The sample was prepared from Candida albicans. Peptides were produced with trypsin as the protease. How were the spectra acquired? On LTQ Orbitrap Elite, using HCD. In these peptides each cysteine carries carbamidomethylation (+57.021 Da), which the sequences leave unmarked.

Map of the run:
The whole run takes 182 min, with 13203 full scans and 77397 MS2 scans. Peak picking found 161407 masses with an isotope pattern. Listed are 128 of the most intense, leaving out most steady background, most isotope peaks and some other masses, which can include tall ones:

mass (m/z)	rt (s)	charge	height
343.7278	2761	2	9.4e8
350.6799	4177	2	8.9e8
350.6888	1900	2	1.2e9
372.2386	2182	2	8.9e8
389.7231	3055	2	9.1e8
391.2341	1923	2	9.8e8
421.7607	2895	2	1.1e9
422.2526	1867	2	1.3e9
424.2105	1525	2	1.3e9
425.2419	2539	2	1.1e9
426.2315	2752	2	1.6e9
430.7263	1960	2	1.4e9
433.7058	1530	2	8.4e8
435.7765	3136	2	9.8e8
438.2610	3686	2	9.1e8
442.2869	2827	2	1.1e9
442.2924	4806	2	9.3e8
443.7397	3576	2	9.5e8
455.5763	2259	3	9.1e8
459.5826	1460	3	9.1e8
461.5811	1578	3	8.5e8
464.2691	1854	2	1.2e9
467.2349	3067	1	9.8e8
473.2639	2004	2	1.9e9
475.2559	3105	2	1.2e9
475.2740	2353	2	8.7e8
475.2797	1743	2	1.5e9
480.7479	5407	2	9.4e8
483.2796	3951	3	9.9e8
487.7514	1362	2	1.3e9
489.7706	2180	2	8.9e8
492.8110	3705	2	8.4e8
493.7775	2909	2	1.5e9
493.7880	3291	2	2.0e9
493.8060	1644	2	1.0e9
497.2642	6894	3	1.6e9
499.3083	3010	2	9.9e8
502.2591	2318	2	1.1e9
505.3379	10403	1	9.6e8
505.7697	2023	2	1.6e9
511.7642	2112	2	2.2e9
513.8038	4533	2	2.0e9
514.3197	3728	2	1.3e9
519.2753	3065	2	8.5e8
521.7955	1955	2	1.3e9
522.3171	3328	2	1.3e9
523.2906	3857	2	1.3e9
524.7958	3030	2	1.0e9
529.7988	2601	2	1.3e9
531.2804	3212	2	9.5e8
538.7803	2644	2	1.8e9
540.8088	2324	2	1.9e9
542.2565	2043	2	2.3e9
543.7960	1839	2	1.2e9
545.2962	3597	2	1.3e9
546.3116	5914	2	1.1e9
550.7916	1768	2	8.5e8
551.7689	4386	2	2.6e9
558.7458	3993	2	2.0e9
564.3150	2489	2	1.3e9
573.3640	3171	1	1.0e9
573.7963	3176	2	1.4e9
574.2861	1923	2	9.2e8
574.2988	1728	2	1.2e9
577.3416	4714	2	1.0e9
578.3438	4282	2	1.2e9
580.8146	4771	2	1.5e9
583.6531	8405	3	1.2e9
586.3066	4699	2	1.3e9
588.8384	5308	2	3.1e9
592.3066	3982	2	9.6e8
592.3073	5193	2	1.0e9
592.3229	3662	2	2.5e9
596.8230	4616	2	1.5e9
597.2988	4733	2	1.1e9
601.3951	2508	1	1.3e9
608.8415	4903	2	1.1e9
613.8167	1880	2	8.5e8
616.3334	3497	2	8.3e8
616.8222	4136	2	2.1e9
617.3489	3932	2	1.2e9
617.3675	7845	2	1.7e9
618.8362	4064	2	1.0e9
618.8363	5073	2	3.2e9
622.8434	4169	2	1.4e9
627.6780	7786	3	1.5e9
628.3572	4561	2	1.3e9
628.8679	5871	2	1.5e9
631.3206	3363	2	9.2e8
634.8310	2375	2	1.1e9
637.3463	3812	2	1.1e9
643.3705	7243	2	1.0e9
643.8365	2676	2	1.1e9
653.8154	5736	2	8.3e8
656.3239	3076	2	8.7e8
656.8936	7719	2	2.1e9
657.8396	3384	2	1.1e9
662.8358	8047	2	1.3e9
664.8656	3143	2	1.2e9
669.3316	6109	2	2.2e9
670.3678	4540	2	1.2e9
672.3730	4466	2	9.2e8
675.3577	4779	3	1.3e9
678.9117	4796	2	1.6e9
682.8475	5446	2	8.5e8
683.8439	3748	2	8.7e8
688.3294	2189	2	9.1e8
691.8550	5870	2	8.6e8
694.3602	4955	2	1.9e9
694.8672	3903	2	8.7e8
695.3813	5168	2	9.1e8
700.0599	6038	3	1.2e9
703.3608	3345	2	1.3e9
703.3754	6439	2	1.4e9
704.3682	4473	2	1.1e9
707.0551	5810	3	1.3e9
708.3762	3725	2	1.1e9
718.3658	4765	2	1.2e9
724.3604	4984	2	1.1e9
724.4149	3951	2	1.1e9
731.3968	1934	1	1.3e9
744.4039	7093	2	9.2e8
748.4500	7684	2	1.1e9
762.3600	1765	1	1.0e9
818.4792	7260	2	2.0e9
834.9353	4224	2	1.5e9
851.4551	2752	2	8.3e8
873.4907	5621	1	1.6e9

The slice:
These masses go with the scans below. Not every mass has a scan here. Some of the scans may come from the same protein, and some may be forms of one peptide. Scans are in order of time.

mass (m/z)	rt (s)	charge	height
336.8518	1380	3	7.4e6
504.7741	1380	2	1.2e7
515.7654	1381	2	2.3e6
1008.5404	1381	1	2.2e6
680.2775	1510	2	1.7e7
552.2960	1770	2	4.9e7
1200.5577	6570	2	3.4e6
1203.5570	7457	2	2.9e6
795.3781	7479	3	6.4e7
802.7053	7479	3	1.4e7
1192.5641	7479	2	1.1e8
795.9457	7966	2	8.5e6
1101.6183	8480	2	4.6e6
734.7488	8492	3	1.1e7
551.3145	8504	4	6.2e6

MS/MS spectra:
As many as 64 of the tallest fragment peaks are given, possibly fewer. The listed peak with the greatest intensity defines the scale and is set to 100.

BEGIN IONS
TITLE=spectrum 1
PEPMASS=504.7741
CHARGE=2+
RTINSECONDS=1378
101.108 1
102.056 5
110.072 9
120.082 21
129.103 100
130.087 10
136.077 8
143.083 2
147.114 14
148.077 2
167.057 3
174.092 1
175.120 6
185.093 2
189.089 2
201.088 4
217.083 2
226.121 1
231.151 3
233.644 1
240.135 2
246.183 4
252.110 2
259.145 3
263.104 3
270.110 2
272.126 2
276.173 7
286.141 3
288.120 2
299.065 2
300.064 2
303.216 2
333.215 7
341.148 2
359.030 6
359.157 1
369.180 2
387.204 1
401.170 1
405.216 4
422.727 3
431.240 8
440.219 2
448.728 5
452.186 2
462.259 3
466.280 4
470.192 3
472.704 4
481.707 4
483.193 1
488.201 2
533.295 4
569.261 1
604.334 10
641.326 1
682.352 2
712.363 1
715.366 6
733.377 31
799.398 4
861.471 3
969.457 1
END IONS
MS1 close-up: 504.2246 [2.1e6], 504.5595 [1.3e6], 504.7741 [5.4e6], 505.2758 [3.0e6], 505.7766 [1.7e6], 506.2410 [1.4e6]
Identified fragments:
m/z 101.108: Imm-K
m/z 102.056: Imm-E
m/z 120.082: Imm-F
m/z 129.103: y1-H2O
m/z 130.087: y1-NH3
m/z 147.114: y1
m/z 246.183: y2
m/z 259.145: b2-NH3
m/z 270.110: internal-AES-H2O
m/z 272.126: internal-EAA
m/z 276.173: b2
m/z 288.120: internal-AES
m/z 333.215: y3
m/z 359.157: internal-AAES
m/z 387.204: b3-H2O
m/z 401.170: internal-EAAE
m/z 405.216: b3
m/z 422.727: y8-NH3++
m/z 431.240: y8++
m/z 462.259: y4
m/z 533.295: y5
m/z 604.334: y6
m/z 715.366: y7-H2O
m/z 733.377: y7
m/z 861.471: y8
ID: FKEAAESVK
Reliability: firm

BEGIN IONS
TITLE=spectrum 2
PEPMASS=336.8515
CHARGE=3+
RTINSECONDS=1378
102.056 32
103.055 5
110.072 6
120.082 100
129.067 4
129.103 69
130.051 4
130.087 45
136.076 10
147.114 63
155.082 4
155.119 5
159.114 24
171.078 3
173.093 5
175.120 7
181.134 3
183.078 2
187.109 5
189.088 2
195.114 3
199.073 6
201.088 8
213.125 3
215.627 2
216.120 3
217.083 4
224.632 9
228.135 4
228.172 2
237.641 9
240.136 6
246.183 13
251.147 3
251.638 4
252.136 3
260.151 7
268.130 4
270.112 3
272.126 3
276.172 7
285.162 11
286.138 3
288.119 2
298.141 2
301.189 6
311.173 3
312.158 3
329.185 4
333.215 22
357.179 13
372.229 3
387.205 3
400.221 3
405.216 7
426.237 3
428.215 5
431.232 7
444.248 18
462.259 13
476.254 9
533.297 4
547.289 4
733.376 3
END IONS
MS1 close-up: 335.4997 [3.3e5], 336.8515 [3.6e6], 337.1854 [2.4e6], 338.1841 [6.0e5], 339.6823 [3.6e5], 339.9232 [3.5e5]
The same neutral mass as scan 1, at another charge and at about the same time. The peaks in common include that scan's b2, b3, y1, y2, y3, y4, y5 and y7.
Identified fragments:
m/z 102.056: Imm-E
m/z 120.082: Imm-F
m/z 129.103: y1-H2O
m/z 130.087: y1-NH3
m/z 147.114: y1
m/z 159.114: internal-SV-CO
m/z 173.093: internal-EA-CO
m/z 183.078: internal-EA-H2O
m/z 187.109: internal-SV
m/z 189.088: internal-ES-CO
m/z 199.073: internal-ES-H2O
m/z 201.088: internal-EA
m/z 217.083: internal-ES
m/z 228.172: y2-H2O
m/z 246.183: y2
m/z 270.112: internal-AES-H2O
m/z 272.126: internal-EAA
m/z 276.172: b2
m/z 288.119: internal-AES
m/z 311.173: internal-KEA-H2O
m/z 329.185: internal-KEA
m/z 333.215: y3
m/z 387.205: b3-H2O
m/z 400.221: internal-KEAA
m/z 405.216: b3
m/z 444.248: y4-H2O
m/z 462.259: y4
m/z 476.254: b4
m/z 533.297: y5
m/z 547.289: b5
m/z 733.376: y7
ID: FKEAAESVK
Reliability: firm

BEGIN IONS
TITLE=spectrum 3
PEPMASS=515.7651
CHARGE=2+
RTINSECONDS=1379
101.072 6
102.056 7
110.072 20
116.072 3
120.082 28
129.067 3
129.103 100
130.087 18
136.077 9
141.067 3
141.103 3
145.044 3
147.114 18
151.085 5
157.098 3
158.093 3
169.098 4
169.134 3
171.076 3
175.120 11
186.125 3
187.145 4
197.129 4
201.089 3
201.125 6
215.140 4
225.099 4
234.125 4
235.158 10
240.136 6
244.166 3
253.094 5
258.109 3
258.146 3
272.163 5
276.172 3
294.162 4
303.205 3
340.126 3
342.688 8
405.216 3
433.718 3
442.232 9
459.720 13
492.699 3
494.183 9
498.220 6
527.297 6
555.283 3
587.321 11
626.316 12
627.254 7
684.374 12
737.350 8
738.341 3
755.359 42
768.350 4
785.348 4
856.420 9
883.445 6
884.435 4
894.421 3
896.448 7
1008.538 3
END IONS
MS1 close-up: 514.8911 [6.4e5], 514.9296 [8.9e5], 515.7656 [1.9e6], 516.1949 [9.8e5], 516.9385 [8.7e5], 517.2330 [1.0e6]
Relative to scan 1, the neutral mass is about 21.98 Da heavier. The peaks in common include scan 1's b2, b3 and y1. Shifted by that mass, divided by the ion's charge: scan 1's y5 to 555.283, y6 to 626.316, y7 to 755.359, y8++ to 442.232.
Identified fragments:
m/z 102.056: Imm-E
m/z 120.082: Imm-F
m/z 129.103: y1-H2O
m/z 130.087: y1-NH3
m/z 147.114: y1
m/z 276.172: b2
m/z 405.216: b3
m/z 433.718: y8-NH3++
m/z 442.232: y8++
m/z 555.283: y5
m/z 626.316: y6
m/z 737.350: y7-H2O
m/z 755.359: y7
m/z 785.348: b7
ID: FKEAAESVK with a sodium ion in place of a proton (+21.982 Da) (unlocalised)
Reliability: good

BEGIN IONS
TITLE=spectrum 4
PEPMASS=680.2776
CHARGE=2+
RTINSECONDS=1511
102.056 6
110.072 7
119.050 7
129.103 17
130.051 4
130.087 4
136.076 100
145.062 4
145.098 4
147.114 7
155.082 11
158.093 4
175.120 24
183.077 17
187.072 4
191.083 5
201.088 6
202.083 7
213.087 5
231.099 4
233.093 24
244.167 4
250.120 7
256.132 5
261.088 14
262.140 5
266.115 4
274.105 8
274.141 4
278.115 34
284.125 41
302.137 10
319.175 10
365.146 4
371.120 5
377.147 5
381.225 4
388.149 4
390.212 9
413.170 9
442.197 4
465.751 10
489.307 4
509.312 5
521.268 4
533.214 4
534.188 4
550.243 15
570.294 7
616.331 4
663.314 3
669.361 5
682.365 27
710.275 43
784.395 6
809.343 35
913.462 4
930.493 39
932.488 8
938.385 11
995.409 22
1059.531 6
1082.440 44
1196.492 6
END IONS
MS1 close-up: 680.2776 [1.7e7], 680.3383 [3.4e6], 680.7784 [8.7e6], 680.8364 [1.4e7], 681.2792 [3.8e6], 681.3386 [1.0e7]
Identified fragments:
m/z 102.056: Imm-E
m/z 136.076: Imm-Y
m/z 145.062: internal-SG
m/z 158.093: y1-NH3
m/z 175.120: y1
m/z 187.072: internal-GE
m/z 202.083: internal-NS
m/z 250.120: a2
m/z 261.088: b2-NH3
m/z 274.105: internal-SGE
m/z 278.115: b2
m/z 319.175: y3
m/z 365.146: b3
m/z 388.149: internal-NSGE
m/z 390.212: y4
m/z 533.214: y5-NH3
m/z 534.188: b5-NH3
m/z 550.243: y5
m/z 710.275: y6
m/z 809.343: y7
m/z 938.385: y8
m/z 995.409: y9
m/z 1082.440: y10
m/z 1196.492: y11
ID: YNSGEVCCAGSR
Reliability: firm

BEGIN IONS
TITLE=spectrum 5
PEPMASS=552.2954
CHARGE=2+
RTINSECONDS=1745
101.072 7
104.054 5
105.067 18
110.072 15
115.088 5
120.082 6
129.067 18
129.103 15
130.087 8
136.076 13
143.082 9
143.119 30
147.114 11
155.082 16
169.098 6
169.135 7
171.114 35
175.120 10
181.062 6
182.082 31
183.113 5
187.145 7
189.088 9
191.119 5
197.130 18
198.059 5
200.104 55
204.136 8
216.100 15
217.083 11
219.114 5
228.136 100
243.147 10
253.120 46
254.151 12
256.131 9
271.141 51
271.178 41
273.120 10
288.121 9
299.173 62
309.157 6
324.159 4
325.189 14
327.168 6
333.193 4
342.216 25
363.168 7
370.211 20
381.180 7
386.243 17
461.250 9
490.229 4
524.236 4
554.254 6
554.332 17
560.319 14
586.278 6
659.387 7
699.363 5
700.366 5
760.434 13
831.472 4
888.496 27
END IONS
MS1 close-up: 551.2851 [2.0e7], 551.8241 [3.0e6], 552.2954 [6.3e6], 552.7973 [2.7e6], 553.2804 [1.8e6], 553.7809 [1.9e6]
Identified fragments:
m/z 101.072: Imm-Q
m/z 175.120: y1
m/z 216.100: b2
m/z 273.120: b3
m/z 461.250: y5
m/z 560.319: y6
m/z 659.387: y7
m/z 760.434: y8
m/z 831.472: y9
m/z 888.496: y10
ID: SQGATVVTGGAR
Reliability: good

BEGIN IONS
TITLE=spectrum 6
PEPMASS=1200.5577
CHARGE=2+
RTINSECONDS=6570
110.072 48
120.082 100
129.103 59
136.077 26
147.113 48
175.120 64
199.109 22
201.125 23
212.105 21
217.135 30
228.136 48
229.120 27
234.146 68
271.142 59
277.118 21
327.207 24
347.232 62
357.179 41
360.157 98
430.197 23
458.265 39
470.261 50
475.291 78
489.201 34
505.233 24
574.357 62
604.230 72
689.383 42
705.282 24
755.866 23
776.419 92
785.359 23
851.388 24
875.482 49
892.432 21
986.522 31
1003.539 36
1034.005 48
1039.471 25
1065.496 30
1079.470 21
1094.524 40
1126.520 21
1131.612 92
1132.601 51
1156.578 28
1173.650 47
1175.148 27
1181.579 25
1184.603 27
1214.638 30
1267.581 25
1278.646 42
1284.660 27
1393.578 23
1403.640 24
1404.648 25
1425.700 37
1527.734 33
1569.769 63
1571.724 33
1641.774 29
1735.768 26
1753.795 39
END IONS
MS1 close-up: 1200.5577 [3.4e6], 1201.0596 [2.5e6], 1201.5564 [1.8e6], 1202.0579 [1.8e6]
Identified fragments:
m/z 120.082: Imm-F
m/z 129.103: a2
m/z 147.113: y1
m/z 201.125: internal-LS
m/z 212.105: internal-NP
m/z 228.136: internal-QV
m/z 234.146: y2
m/z 271.142: b3
m/z 347.232: y3
m/z 360.157: internal-PFD
m/z 430.197: internal-QVSD
m/z 458.265: y4-NH3
m/z 475.291: y4
m/z 489.201: internal-PFDE
m/z 574.357: y5
m/z 604.230: internal-PFDED
m/z 689.383: y6
m/z 776.419: y7
m/z 875.482: y8
m/z 986.522: y9-NH3
m/z 1003.539: y9
m/z 1065.496: y19++
m/z 1131.612: y11
m/z 1214.638: y12-CH4SO
m/z 1278.646: y12
m/z 1425.700: y13
m/z 1641.774: y15
m/z 1753.795: y16-NH3
ID: VGNPFDEDTFM[+15.9949]GAQVSDVQLSK
Reliability: firm

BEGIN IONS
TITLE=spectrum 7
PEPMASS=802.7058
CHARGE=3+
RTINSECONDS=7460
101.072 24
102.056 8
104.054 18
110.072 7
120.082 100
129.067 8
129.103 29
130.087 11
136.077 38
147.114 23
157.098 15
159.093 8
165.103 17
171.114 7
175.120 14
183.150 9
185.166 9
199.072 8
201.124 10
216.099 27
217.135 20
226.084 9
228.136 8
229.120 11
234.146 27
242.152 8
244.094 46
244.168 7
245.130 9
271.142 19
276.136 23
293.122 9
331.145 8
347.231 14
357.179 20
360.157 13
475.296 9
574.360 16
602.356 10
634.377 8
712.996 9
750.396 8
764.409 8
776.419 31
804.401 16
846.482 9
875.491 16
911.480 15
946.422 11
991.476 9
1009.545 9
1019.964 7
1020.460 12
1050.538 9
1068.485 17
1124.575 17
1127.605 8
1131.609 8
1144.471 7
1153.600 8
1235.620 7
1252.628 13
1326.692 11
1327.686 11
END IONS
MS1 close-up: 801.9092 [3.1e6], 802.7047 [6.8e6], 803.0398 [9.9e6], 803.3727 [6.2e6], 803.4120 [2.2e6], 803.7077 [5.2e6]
Against scan 6, this peptide measures about 5.99 Da heavier. Recurring here: scan 6's y1, y2, y3, y4, y5, y7, y8 and y11. Moved by the same mass, divided by the ion's charge: scan 6's y19++ to 1068.485.
Identified fragments:
m/z 101.072: Imm-Q
m/z 102.056: Imm-E
m/z 104.054: Imm-M
m/z 120.082: Imm-F
m/z 129.103: a2
m/z 130.087: y1-NH3
m/z 147.114: y1
m/z 157.098: b2
m/z 234.146: y2
m/z 271.142: b3
m/z 347.231: y3
m/z 360.157: internal-PFD
m/z 475.296: y4
m/z 574.360: y5
m/z 776.419: y7
m/z 875.491: y8
m/z 946.422: y17++
m/z 1019.964: y18++
m/z 1020.460: y18++ iso1
m/z 1068.485: y19++
m/z 1131.609: y11
m/z 1144.471: b10
ID: VGNPFDEDTFMGAQVSDVQLSK + a sodium ion in place of a proton (+21.982 Da) (site open)
Reliability: good

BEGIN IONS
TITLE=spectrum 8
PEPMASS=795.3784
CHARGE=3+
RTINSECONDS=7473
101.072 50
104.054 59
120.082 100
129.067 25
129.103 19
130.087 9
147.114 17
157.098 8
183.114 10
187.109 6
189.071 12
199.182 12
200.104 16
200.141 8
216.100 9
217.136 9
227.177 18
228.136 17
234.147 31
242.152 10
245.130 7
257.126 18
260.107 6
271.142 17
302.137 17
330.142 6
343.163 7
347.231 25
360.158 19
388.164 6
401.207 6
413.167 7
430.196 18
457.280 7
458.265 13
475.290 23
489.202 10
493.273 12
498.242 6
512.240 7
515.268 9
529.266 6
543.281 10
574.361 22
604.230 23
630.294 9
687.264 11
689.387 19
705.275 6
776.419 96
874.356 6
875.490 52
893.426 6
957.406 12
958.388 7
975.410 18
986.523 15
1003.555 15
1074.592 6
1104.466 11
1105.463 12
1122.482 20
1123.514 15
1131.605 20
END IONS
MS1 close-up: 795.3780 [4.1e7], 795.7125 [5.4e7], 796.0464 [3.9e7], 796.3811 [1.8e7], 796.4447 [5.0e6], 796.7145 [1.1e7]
Relative to scan 6, this peptide measures about 15.99 Da lighter. Recurring here: that scan's y3, y4, y5, y6, y7, y8, y9 and y11.
Identified fragments:
m/z 101.072: Imm-Q
m/z 104.054: Imm-M
m/z 120.082: Imm-F
m/z 129.067: internal-GA
m/z 129.103: a2
m/z 130.087: y1-NH3
m/z 147.114: y1
m/z 157.098: b2
m/z 187.109: internal-VS
m/z 189.071: internal-MG
m/z 200.104: internal-AQ
m/z 200.141: internal-QV-CO
m/z 217.136: internal-PF-CO
m/z 228.136: internal-QV
m/z 234.147: y2
m/z 242.152: internal-QL
m/z 245.130: internal-PF
m/z 257.126: internal-GAQ
m/z 260.107: internal-MGA
m/z 271.142: b3
m/z 302.137: internal-VSD
m/z 343.163: internal-DVQ
m/z 347.231: y3
m/z 360.158: internal-PFD
m/z 401.207: internal-VSDV
m/z 430.196: internal-QVSD
m/z 457.280: y4-H2O
m/z 458.265: y4-NH3
m/z 475.290: y4
m/z 489.202: internal-PFDE
m/z 493.273: y9-H2O++
m/z 498.242: b5-NH3
m/z 515.268: b5
m/z 574.361: y5
m/z 604.230: internal-PFDED
m/z 630.294: b6
m/z 689.387: y6
m/z 705.275: internal-PFDEDT
m/z 776.419: y7
m/z 874.356: b8
m/z 875.490: y8
m/z 957.406: b9-H2O
m/z 958.388: b9-NH3
m/z 975.410: b9
m/z 986.523: y9-NH3
m/z 1003.555: y9
m/z 1074.592: y10
m/z 1104.466: b10-H2O
m/z 1105.463: b10-NH3
m/z 1122.482: b10
m/z 1131.605: y11
ID: VGNPFDEDTFMGAQVSDVQLSK
Reliability: firm

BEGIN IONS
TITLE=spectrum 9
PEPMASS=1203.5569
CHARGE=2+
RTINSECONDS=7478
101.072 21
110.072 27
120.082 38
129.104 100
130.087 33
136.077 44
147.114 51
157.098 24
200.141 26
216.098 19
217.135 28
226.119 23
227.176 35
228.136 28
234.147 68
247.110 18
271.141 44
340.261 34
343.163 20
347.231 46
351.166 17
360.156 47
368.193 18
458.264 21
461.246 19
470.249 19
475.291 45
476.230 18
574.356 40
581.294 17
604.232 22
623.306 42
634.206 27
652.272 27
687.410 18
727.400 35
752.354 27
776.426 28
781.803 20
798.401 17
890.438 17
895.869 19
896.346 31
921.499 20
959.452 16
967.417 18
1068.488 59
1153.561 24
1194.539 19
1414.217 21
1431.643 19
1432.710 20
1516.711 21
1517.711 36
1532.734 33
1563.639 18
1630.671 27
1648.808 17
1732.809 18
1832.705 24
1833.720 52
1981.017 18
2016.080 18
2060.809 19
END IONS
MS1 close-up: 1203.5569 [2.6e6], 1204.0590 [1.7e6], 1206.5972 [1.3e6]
Same neutral mass as scan 7, at another charge and at about the same time. A modification may sit on another residue here, which would move the fragments between the two sites. Recurring here: scan 7's b3, y1, y2, y3, y4, y5, y7 and y19++.
Identified fragments:
m/z 101.072: Imm-Q
m/z 120.082: Imm-F
m/z 129.104: a2
m/z 130.087: y1-NH3
m/z 147.114: y1
m/z 157.098: b2
m/z 200.141: internal-QV-CO
m/z 228.136: internal-QV
m/z 234.147: y2
m/z 271.141: b3
m/z 343.163: internal-DVQ
m/z 347.231: y3
m/z 351.166: b4-NH3
m/z 368.193: b4
m/z 458.264: y4-NH3
m/z 475.291: y4
m/z 574.356: y5
m/z 623.306: y12-NH3++
m/z 652.272: b6
m/z 776.426: y7
m/z 896.346: b8
m/z 1068.488: y19++
m/z 1194.539: prec-H2O++
m/z 1630.671: b15
ID: VGNPFDEDTFMGAQVSDVQLSK and a sodium ion in place of a proton (+21.982 Da), position not fixed by the fragments
Reliability: good

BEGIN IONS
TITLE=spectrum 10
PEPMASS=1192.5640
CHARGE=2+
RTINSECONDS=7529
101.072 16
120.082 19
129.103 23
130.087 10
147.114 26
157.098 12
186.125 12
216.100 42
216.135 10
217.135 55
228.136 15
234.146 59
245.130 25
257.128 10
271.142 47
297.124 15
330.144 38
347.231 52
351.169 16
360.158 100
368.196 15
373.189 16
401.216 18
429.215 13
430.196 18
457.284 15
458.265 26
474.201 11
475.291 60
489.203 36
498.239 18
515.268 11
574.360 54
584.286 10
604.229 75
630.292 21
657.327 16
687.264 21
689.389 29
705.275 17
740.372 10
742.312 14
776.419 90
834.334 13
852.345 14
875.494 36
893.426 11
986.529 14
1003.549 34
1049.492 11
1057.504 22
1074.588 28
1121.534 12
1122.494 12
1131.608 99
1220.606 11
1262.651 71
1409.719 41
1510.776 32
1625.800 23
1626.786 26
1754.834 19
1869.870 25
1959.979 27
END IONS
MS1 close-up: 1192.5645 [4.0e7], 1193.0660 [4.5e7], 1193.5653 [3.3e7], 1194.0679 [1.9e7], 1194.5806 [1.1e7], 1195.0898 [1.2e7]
Same neutral mass as scan 8, at another charge. The peaks in common include scan 8's y4, y5, y6, y7, y8, y9, y10 and y11.
Identified fragments:
m/z 101.072: Imm-Q
m/z 120.082: Imm-F
m/z 129.103: a2
m/z 130.087: y1-NH3
m/z 147.114: y1
m/z 157.098: b2
m/z 216.135: y2-H2O
m/z 217.135: internal-PF-CO
m/z 228.136: internal-QV
m/z 234.146: y2
m/z 245.130: internal-PF
m/z 257.128: internal-GAQ
m/z 271.142: b3
m/z 347.231: y3
m/z 351.169: b4-NH3
m/z 360.158: internal-PFD
m/z 368.196: b4
m/z 430.196: internal-QVSD
m/z 457.284: y4-H2O
m/z 458.265: y4-NH3
m/z 474.201: internal-NPFD
m/z 475.291: y4
m/z 489.203: internal-PFDE
m/z 498.239: b5-NH3
m/z 515.268: b5
m/z 574.360: y5
m/z 604.229: internal-PFDED
m/z 630.292: b6
m/z 689.389: y6
m/z 705.275: internal-PFDEDT
m/z 742.312: b7-NH3
m/z 776.419: y7
m/z 875.494: y8
m/z 986.529: y9-NH3
m/z 1003.549: y9
m/z 1057.504: y19++
m/z 1074.588: y10
m/z 1131.608: y11
m/z 1262.651: y12
m/z 1409.719: y13
m/z 1510.776: y14
m/z 1625.800: y15
m/z 1754.834: y16
m/z 1869.870: y17
ID: VGNPFDEDTFMGAQVSDVQLSK
Reliability: firm

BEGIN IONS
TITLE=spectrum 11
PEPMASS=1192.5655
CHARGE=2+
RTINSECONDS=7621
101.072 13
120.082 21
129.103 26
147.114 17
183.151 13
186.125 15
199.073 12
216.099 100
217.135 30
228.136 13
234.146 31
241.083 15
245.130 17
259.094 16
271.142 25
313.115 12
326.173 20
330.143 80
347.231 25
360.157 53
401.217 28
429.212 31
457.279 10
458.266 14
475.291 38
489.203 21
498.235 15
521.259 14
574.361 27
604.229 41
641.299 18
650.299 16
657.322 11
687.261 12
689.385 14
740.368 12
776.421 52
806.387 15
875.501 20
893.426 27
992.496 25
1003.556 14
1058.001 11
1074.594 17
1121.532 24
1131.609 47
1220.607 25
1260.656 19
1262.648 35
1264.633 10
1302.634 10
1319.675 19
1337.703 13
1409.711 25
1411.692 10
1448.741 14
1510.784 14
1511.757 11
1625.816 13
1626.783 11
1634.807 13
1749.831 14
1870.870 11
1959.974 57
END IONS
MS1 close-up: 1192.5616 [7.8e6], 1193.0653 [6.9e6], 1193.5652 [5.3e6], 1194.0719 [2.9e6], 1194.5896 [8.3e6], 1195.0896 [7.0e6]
Same precursor as scan 10, but 2 min later. Shared peaks include scan 10's y7, y9, y10, y11, y12, y13, y14 and y15.
Identified fragments:
m/z 101.072: Imm-Q
m/z 120.082: Imm-F
m/z 129.103: a2
m/z 147.114: y1
m/z 234.146: y2
m/z 271.142: b3
m/z 347.231: y3
m/z 360.157: internal-PFD
m/z 457.279: y4-H2O
m/z 458.266: y4-NH3
m/z 475.291: y4
m/z 489.203: internal-PFDE
m/z 498.235: b5-NH3
m/z 574.361: y5
m/z 604.229: internal-PFDED
m/z 689.385: y6
m/z 776.421: y7
m/z 1003.556: y9
m/z 1074.594: y10
m/z 1131.609: y11
m/z 1262.648: y12
m/z 1409.711: y13
m/z 1510.784: y14
m/z 1625.816: y15
ID: VGNPFDEDTFMGAQVSDVQLSK
Reliability: firm

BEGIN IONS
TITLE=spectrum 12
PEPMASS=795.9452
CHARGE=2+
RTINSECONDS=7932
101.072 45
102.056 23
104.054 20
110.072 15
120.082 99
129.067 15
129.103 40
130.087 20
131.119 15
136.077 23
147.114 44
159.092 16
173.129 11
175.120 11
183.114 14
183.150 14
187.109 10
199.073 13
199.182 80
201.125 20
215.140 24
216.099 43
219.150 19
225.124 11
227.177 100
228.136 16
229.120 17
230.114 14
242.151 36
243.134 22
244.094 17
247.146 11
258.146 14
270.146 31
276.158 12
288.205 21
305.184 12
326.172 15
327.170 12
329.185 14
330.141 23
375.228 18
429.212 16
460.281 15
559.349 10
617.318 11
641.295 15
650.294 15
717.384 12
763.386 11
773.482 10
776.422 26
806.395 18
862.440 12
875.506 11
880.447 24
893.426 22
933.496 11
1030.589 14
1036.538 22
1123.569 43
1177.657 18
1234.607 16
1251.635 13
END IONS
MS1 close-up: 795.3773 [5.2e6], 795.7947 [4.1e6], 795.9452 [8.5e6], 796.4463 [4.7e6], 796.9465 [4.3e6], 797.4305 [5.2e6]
Identified fragments:
m/z 101.072: Imm-Q
m/z 102.056: Imm-E
m/z 129.103: y1-H2O
m/z 130.087: y1-NH3
m/z 136.077: Imm-Y
m/z 147.114: y1
m/z 199.182: a2
m/z 227.177: b2
m/z 258.146: y2-H2O
m/z 276.158: y2
m/z 329.185: internal-IQS
m/z 375.228: y3
m/z 617.318: y11-H2O++
m/z 717.384: y6
m/z 862.440: y7-H2O
m/z 880.447: y7
m/z 1036.538: y9
m/z 1123.569: y10
m/z 1234.607: y11-NH3
m/z 1251.635: y11
ID: LLIQSGVYDQVVEK
Reliability: firm

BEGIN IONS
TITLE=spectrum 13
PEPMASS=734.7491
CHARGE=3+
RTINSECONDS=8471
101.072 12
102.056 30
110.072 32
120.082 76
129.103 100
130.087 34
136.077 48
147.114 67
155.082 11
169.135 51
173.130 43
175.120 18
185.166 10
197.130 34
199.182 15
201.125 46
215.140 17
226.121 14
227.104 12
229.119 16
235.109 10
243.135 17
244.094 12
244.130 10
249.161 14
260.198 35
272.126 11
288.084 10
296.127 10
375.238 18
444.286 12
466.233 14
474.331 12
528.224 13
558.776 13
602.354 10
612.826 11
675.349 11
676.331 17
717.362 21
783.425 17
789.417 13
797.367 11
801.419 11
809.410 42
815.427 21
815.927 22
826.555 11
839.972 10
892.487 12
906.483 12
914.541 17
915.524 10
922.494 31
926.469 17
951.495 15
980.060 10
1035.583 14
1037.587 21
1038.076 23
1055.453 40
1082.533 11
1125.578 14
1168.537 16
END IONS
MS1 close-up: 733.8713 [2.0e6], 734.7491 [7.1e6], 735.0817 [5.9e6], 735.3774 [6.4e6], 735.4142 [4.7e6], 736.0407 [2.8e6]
Identified fragments:
m/z 102.056: Imm-E
m/z 120.082: Imm-F
m/z 129.103: y1-H2O
m/z 130.087: y1-NH3
m/z 147.114: y1
m/z 226.121: b2-H2O
m/z 227.104: b2-NH3
m/z 244.130: b2
m/z 260.198: y2
m/z 474.331: y4
m/z 558.776: b9++
m/z 717.362: b12++
m/z 815.427: b14++
m/z 815.927: b14++ iso1
m/z 826.555: y8
m/z 906.483: b16-H2O++
m/z 914.541: y16++
m/z 980.060: y17++
m/z 1037.587: y18++
ID: KDMDIVREEIFGPVVTLIK
Reliability: firm

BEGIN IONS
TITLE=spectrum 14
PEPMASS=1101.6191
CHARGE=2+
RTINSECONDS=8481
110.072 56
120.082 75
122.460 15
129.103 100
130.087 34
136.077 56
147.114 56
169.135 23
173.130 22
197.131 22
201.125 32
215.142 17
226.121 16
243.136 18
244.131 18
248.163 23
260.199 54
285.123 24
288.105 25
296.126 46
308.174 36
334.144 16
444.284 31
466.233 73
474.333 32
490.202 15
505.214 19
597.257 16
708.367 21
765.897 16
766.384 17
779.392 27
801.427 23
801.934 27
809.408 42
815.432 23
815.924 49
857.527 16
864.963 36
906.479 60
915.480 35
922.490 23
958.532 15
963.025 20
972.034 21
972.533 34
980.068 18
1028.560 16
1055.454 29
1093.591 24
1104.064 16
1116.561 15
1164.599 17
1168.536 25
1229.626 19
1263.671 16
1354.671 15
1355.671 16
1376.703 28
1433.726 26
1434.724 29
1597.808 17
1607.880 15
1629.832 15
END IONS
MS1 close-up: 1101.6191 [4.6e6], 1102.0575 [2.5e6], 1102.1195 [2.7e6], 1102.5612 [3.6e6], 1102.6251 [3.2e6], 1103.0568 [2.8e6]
The same neutral mass as scan 13, in a different charge state and at about the same time. Recurring here: scan 13's b2, b14++, y1, y2, y4 and y17++.
Identified fragments:
m/z 120.082: Imm-F
m/z 129.103: y1-H2O
m/z 130.087: y1-NH3
m/z 147.114: y1
m/z 226.121: b2-H2O
m/z 244.131: b2
m/z 260.199: y2
m/z 474.333: y4
m/z 490.202: b4
m/z 708.367: b12-H2O++
m/z 765.897: b13++
m/z 815.432: b14++
m/z 864.963: b15++
m/z 906.479: b16-H2O++
m/z 915.480: b16++
m/z 963.025: b17-H2O++
m/z 972.034: b17++
m/z 972.533: b17++ iso1
m/z 980.068: y17++
m/z 1028.560: b18++
m/z 1116.561: b9
m/z 1229.626: b10
m/z 1376.703: b11
m/z 1433.726: b12
m/z 1434.724: b12 iso1
m/z 1629.832: b14
ID: KDMDIVREEIFGPVVTLIK
Reliability: firm

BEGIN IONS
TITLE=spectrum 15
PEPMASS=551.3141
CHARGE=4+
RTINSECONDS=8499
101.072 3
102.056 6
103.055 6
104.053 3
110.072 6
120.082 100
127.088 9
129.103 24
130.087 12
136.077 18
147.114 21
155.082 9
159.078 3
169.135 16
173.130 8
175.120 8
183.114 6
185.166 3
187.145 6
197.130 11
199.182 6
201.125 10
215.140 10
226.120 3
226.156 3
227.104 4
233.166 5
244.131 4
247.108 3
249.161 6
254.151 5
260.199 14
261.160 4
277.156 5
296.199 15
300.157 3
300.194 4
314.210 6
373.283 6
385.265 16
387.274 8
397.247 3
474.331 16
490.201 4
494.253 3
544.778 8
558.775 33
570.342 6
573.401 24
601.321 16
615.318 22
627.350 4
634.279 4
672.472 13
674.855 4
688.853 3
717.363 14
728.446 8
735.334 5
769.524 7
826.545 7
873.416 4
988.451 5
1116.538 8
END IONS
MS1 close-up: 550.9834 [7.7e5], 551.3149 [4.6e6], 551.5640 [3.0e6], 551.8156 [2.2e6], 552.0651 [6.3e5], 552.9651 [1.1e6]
The same neutral mass as scan 13, in a different charge state and at about the same time. Shared peaks include scan 13's b2, b9++, b12++, y1, y2, y4 and y8.
Identified fragments:
m/z 102.056: Imm-E
m/z 104.053: Imm-M
m/z 120.082: Imm-F
m/z 127.088: internal-GP-CO
m/z 129.103: y1-H2O
m/z 130.087: y1-NH3
m/z 147.114: y1
m/z 155.082: internal-GP
m/z 169.135: internal-PV-CO
m/z 173.130: internal-VT-CO
m/z 183.114: internal-VT-H2O
m/z 187.145: y3++
m/z 197.130: internal-PV
m/z 201.125: internal-VT
m/z 215.140: internal-TL
m/z 226.120: b2-H2O
m/z 227.104: b2-NH3
m/z 233.166: internal-IF-CO
m/z 244.131: b2
m/z 254.151: internal-GPV
m/z 260.199: y2
m/z 261.160: internal-IF
m/z 296.199: internal-PVV
m/z 300.194: internal-VVT
m/z 314.210: internal-VTL
m/z 373.283: y3
m/z 385.265: y7++
m/z 397.247: internal-PVVT
m/z 474.331: y4
m/z 490.201: b4
m/z 494.253: b8++
m/z 558.775: b9++
m/z 573.401: y5
m/z 615.318: b10++
m/z 672.472: y6
m/z 688.853: b11++
m/z 717.363: b12++
m/z 769.524: y7
m/z 826.545: y8
m/z 1116.538: b9
ID: KDMDIVREEIFGPVVTLIK
Reliability: firm

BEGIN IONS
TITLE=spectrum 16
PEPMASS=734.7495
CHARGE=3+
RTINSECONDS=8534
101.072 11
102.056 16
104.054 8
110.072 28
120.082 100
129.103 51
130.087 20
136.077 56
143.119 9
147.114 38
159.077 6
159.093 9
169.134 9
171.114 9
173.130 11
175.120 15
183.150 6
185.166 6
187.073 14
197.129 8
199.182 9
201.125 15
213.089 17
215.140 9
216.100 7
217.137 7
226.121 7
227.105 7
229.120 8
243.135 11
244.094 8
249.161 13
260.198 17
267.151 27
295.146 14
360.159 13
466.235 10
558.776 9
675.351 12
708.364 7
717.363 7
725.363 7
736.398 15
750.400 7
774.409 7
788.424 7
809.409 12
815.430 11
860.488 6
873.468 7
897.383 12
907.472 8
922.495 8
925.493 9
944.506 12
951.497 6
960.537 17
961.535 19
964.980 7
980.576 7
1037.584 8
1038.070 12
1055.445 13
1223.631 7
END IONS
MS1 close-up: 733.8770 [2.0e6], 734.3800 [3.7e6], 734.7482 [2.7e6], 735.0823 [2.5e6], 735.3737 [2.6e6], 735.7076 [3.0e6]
The same neutral mass as scan 15, in a different charge state. Shared peaks include scan 15's b9++, b12++, y1 and y2.
Identified fragments:
m/z 102.056: Imm-E
m/z 104.054: Imm-M
m/z 120.082: Imm-F
m/z 129.103: y1-H2O
m/z 130.087: y1-NH3
m/z 147.114: y1
m/z 226.121: b2-H2O
m/z 227.105: b2-NH3
m/z 260.198: y2
m/z 360.159: internal-MDI
m/z 558.776: b9++
m/z 708.364: b12-H2O++
m/z 717.363: b12++
m/z 815.430: b14++
m/z 1037.584: y18++
ID: KDMDIVREEIFGPVVTLIK
Reliability: good

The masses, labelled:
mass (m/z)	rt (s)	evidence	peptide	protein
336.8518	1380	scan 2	FKEAAESVK	ALD5
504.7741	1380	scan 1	FKEAAESVK	ALD5
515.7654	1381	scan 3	FKEAAESVK with a sodium ion in place of a proton (+21.982 Da) (unlocalised)	ALD5
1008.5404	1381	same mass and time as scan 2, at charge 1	FKEAAESVK	ALD5
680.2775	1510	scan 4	YNSGEVCCAGSR	ALD5
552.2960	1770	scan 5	SQGATVVTGGAR	ALD5
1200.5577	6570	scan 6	VGNPFDEDTFM[+15.9949]GAQVSDVQLSK	ALD5
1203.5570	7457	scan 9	VGNPFDEDTFMGAQVSDVQLSK and a sodium ion in place of a proton (+21.982 Da), position not fixed by the fragments	ALD5
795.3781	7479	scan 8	VGNPFDEDTFMGAQVSDVQLSK	ALD5
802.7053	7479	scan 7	VGNPFDEDTFMGAQVSDVQLSK + a sodium ion in place of a proton (+21.982 Da) (site open)	ALD5
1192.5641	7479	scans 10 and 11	VGNPFDEDTFMGAQVSDVQLSK	ALD5
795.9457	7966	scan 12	LLIQSGVYDQVVEK	ALD5
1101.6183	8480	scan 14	KDMDIVREEIFGPVVTLIK	ALD5
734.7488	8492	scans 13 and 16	KDMDIVREEIFGPVVTLIK	ALD5
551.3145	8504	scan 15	KDMDIVREEIFGPVVTLIK	ALD5

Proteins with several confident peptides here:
- Scans 1, 2, 3, 4, 5, 6, 7, 8, 9, 10, 11, 12, 13, 14, 15 and 16: 6 peptides of Aldehyde dehydrogenase (NAD(P)(+)) (ALD5, A0A1D8PGT5). These scans cover residues 296-352, 362-373 and 391-409 of its 499 residues.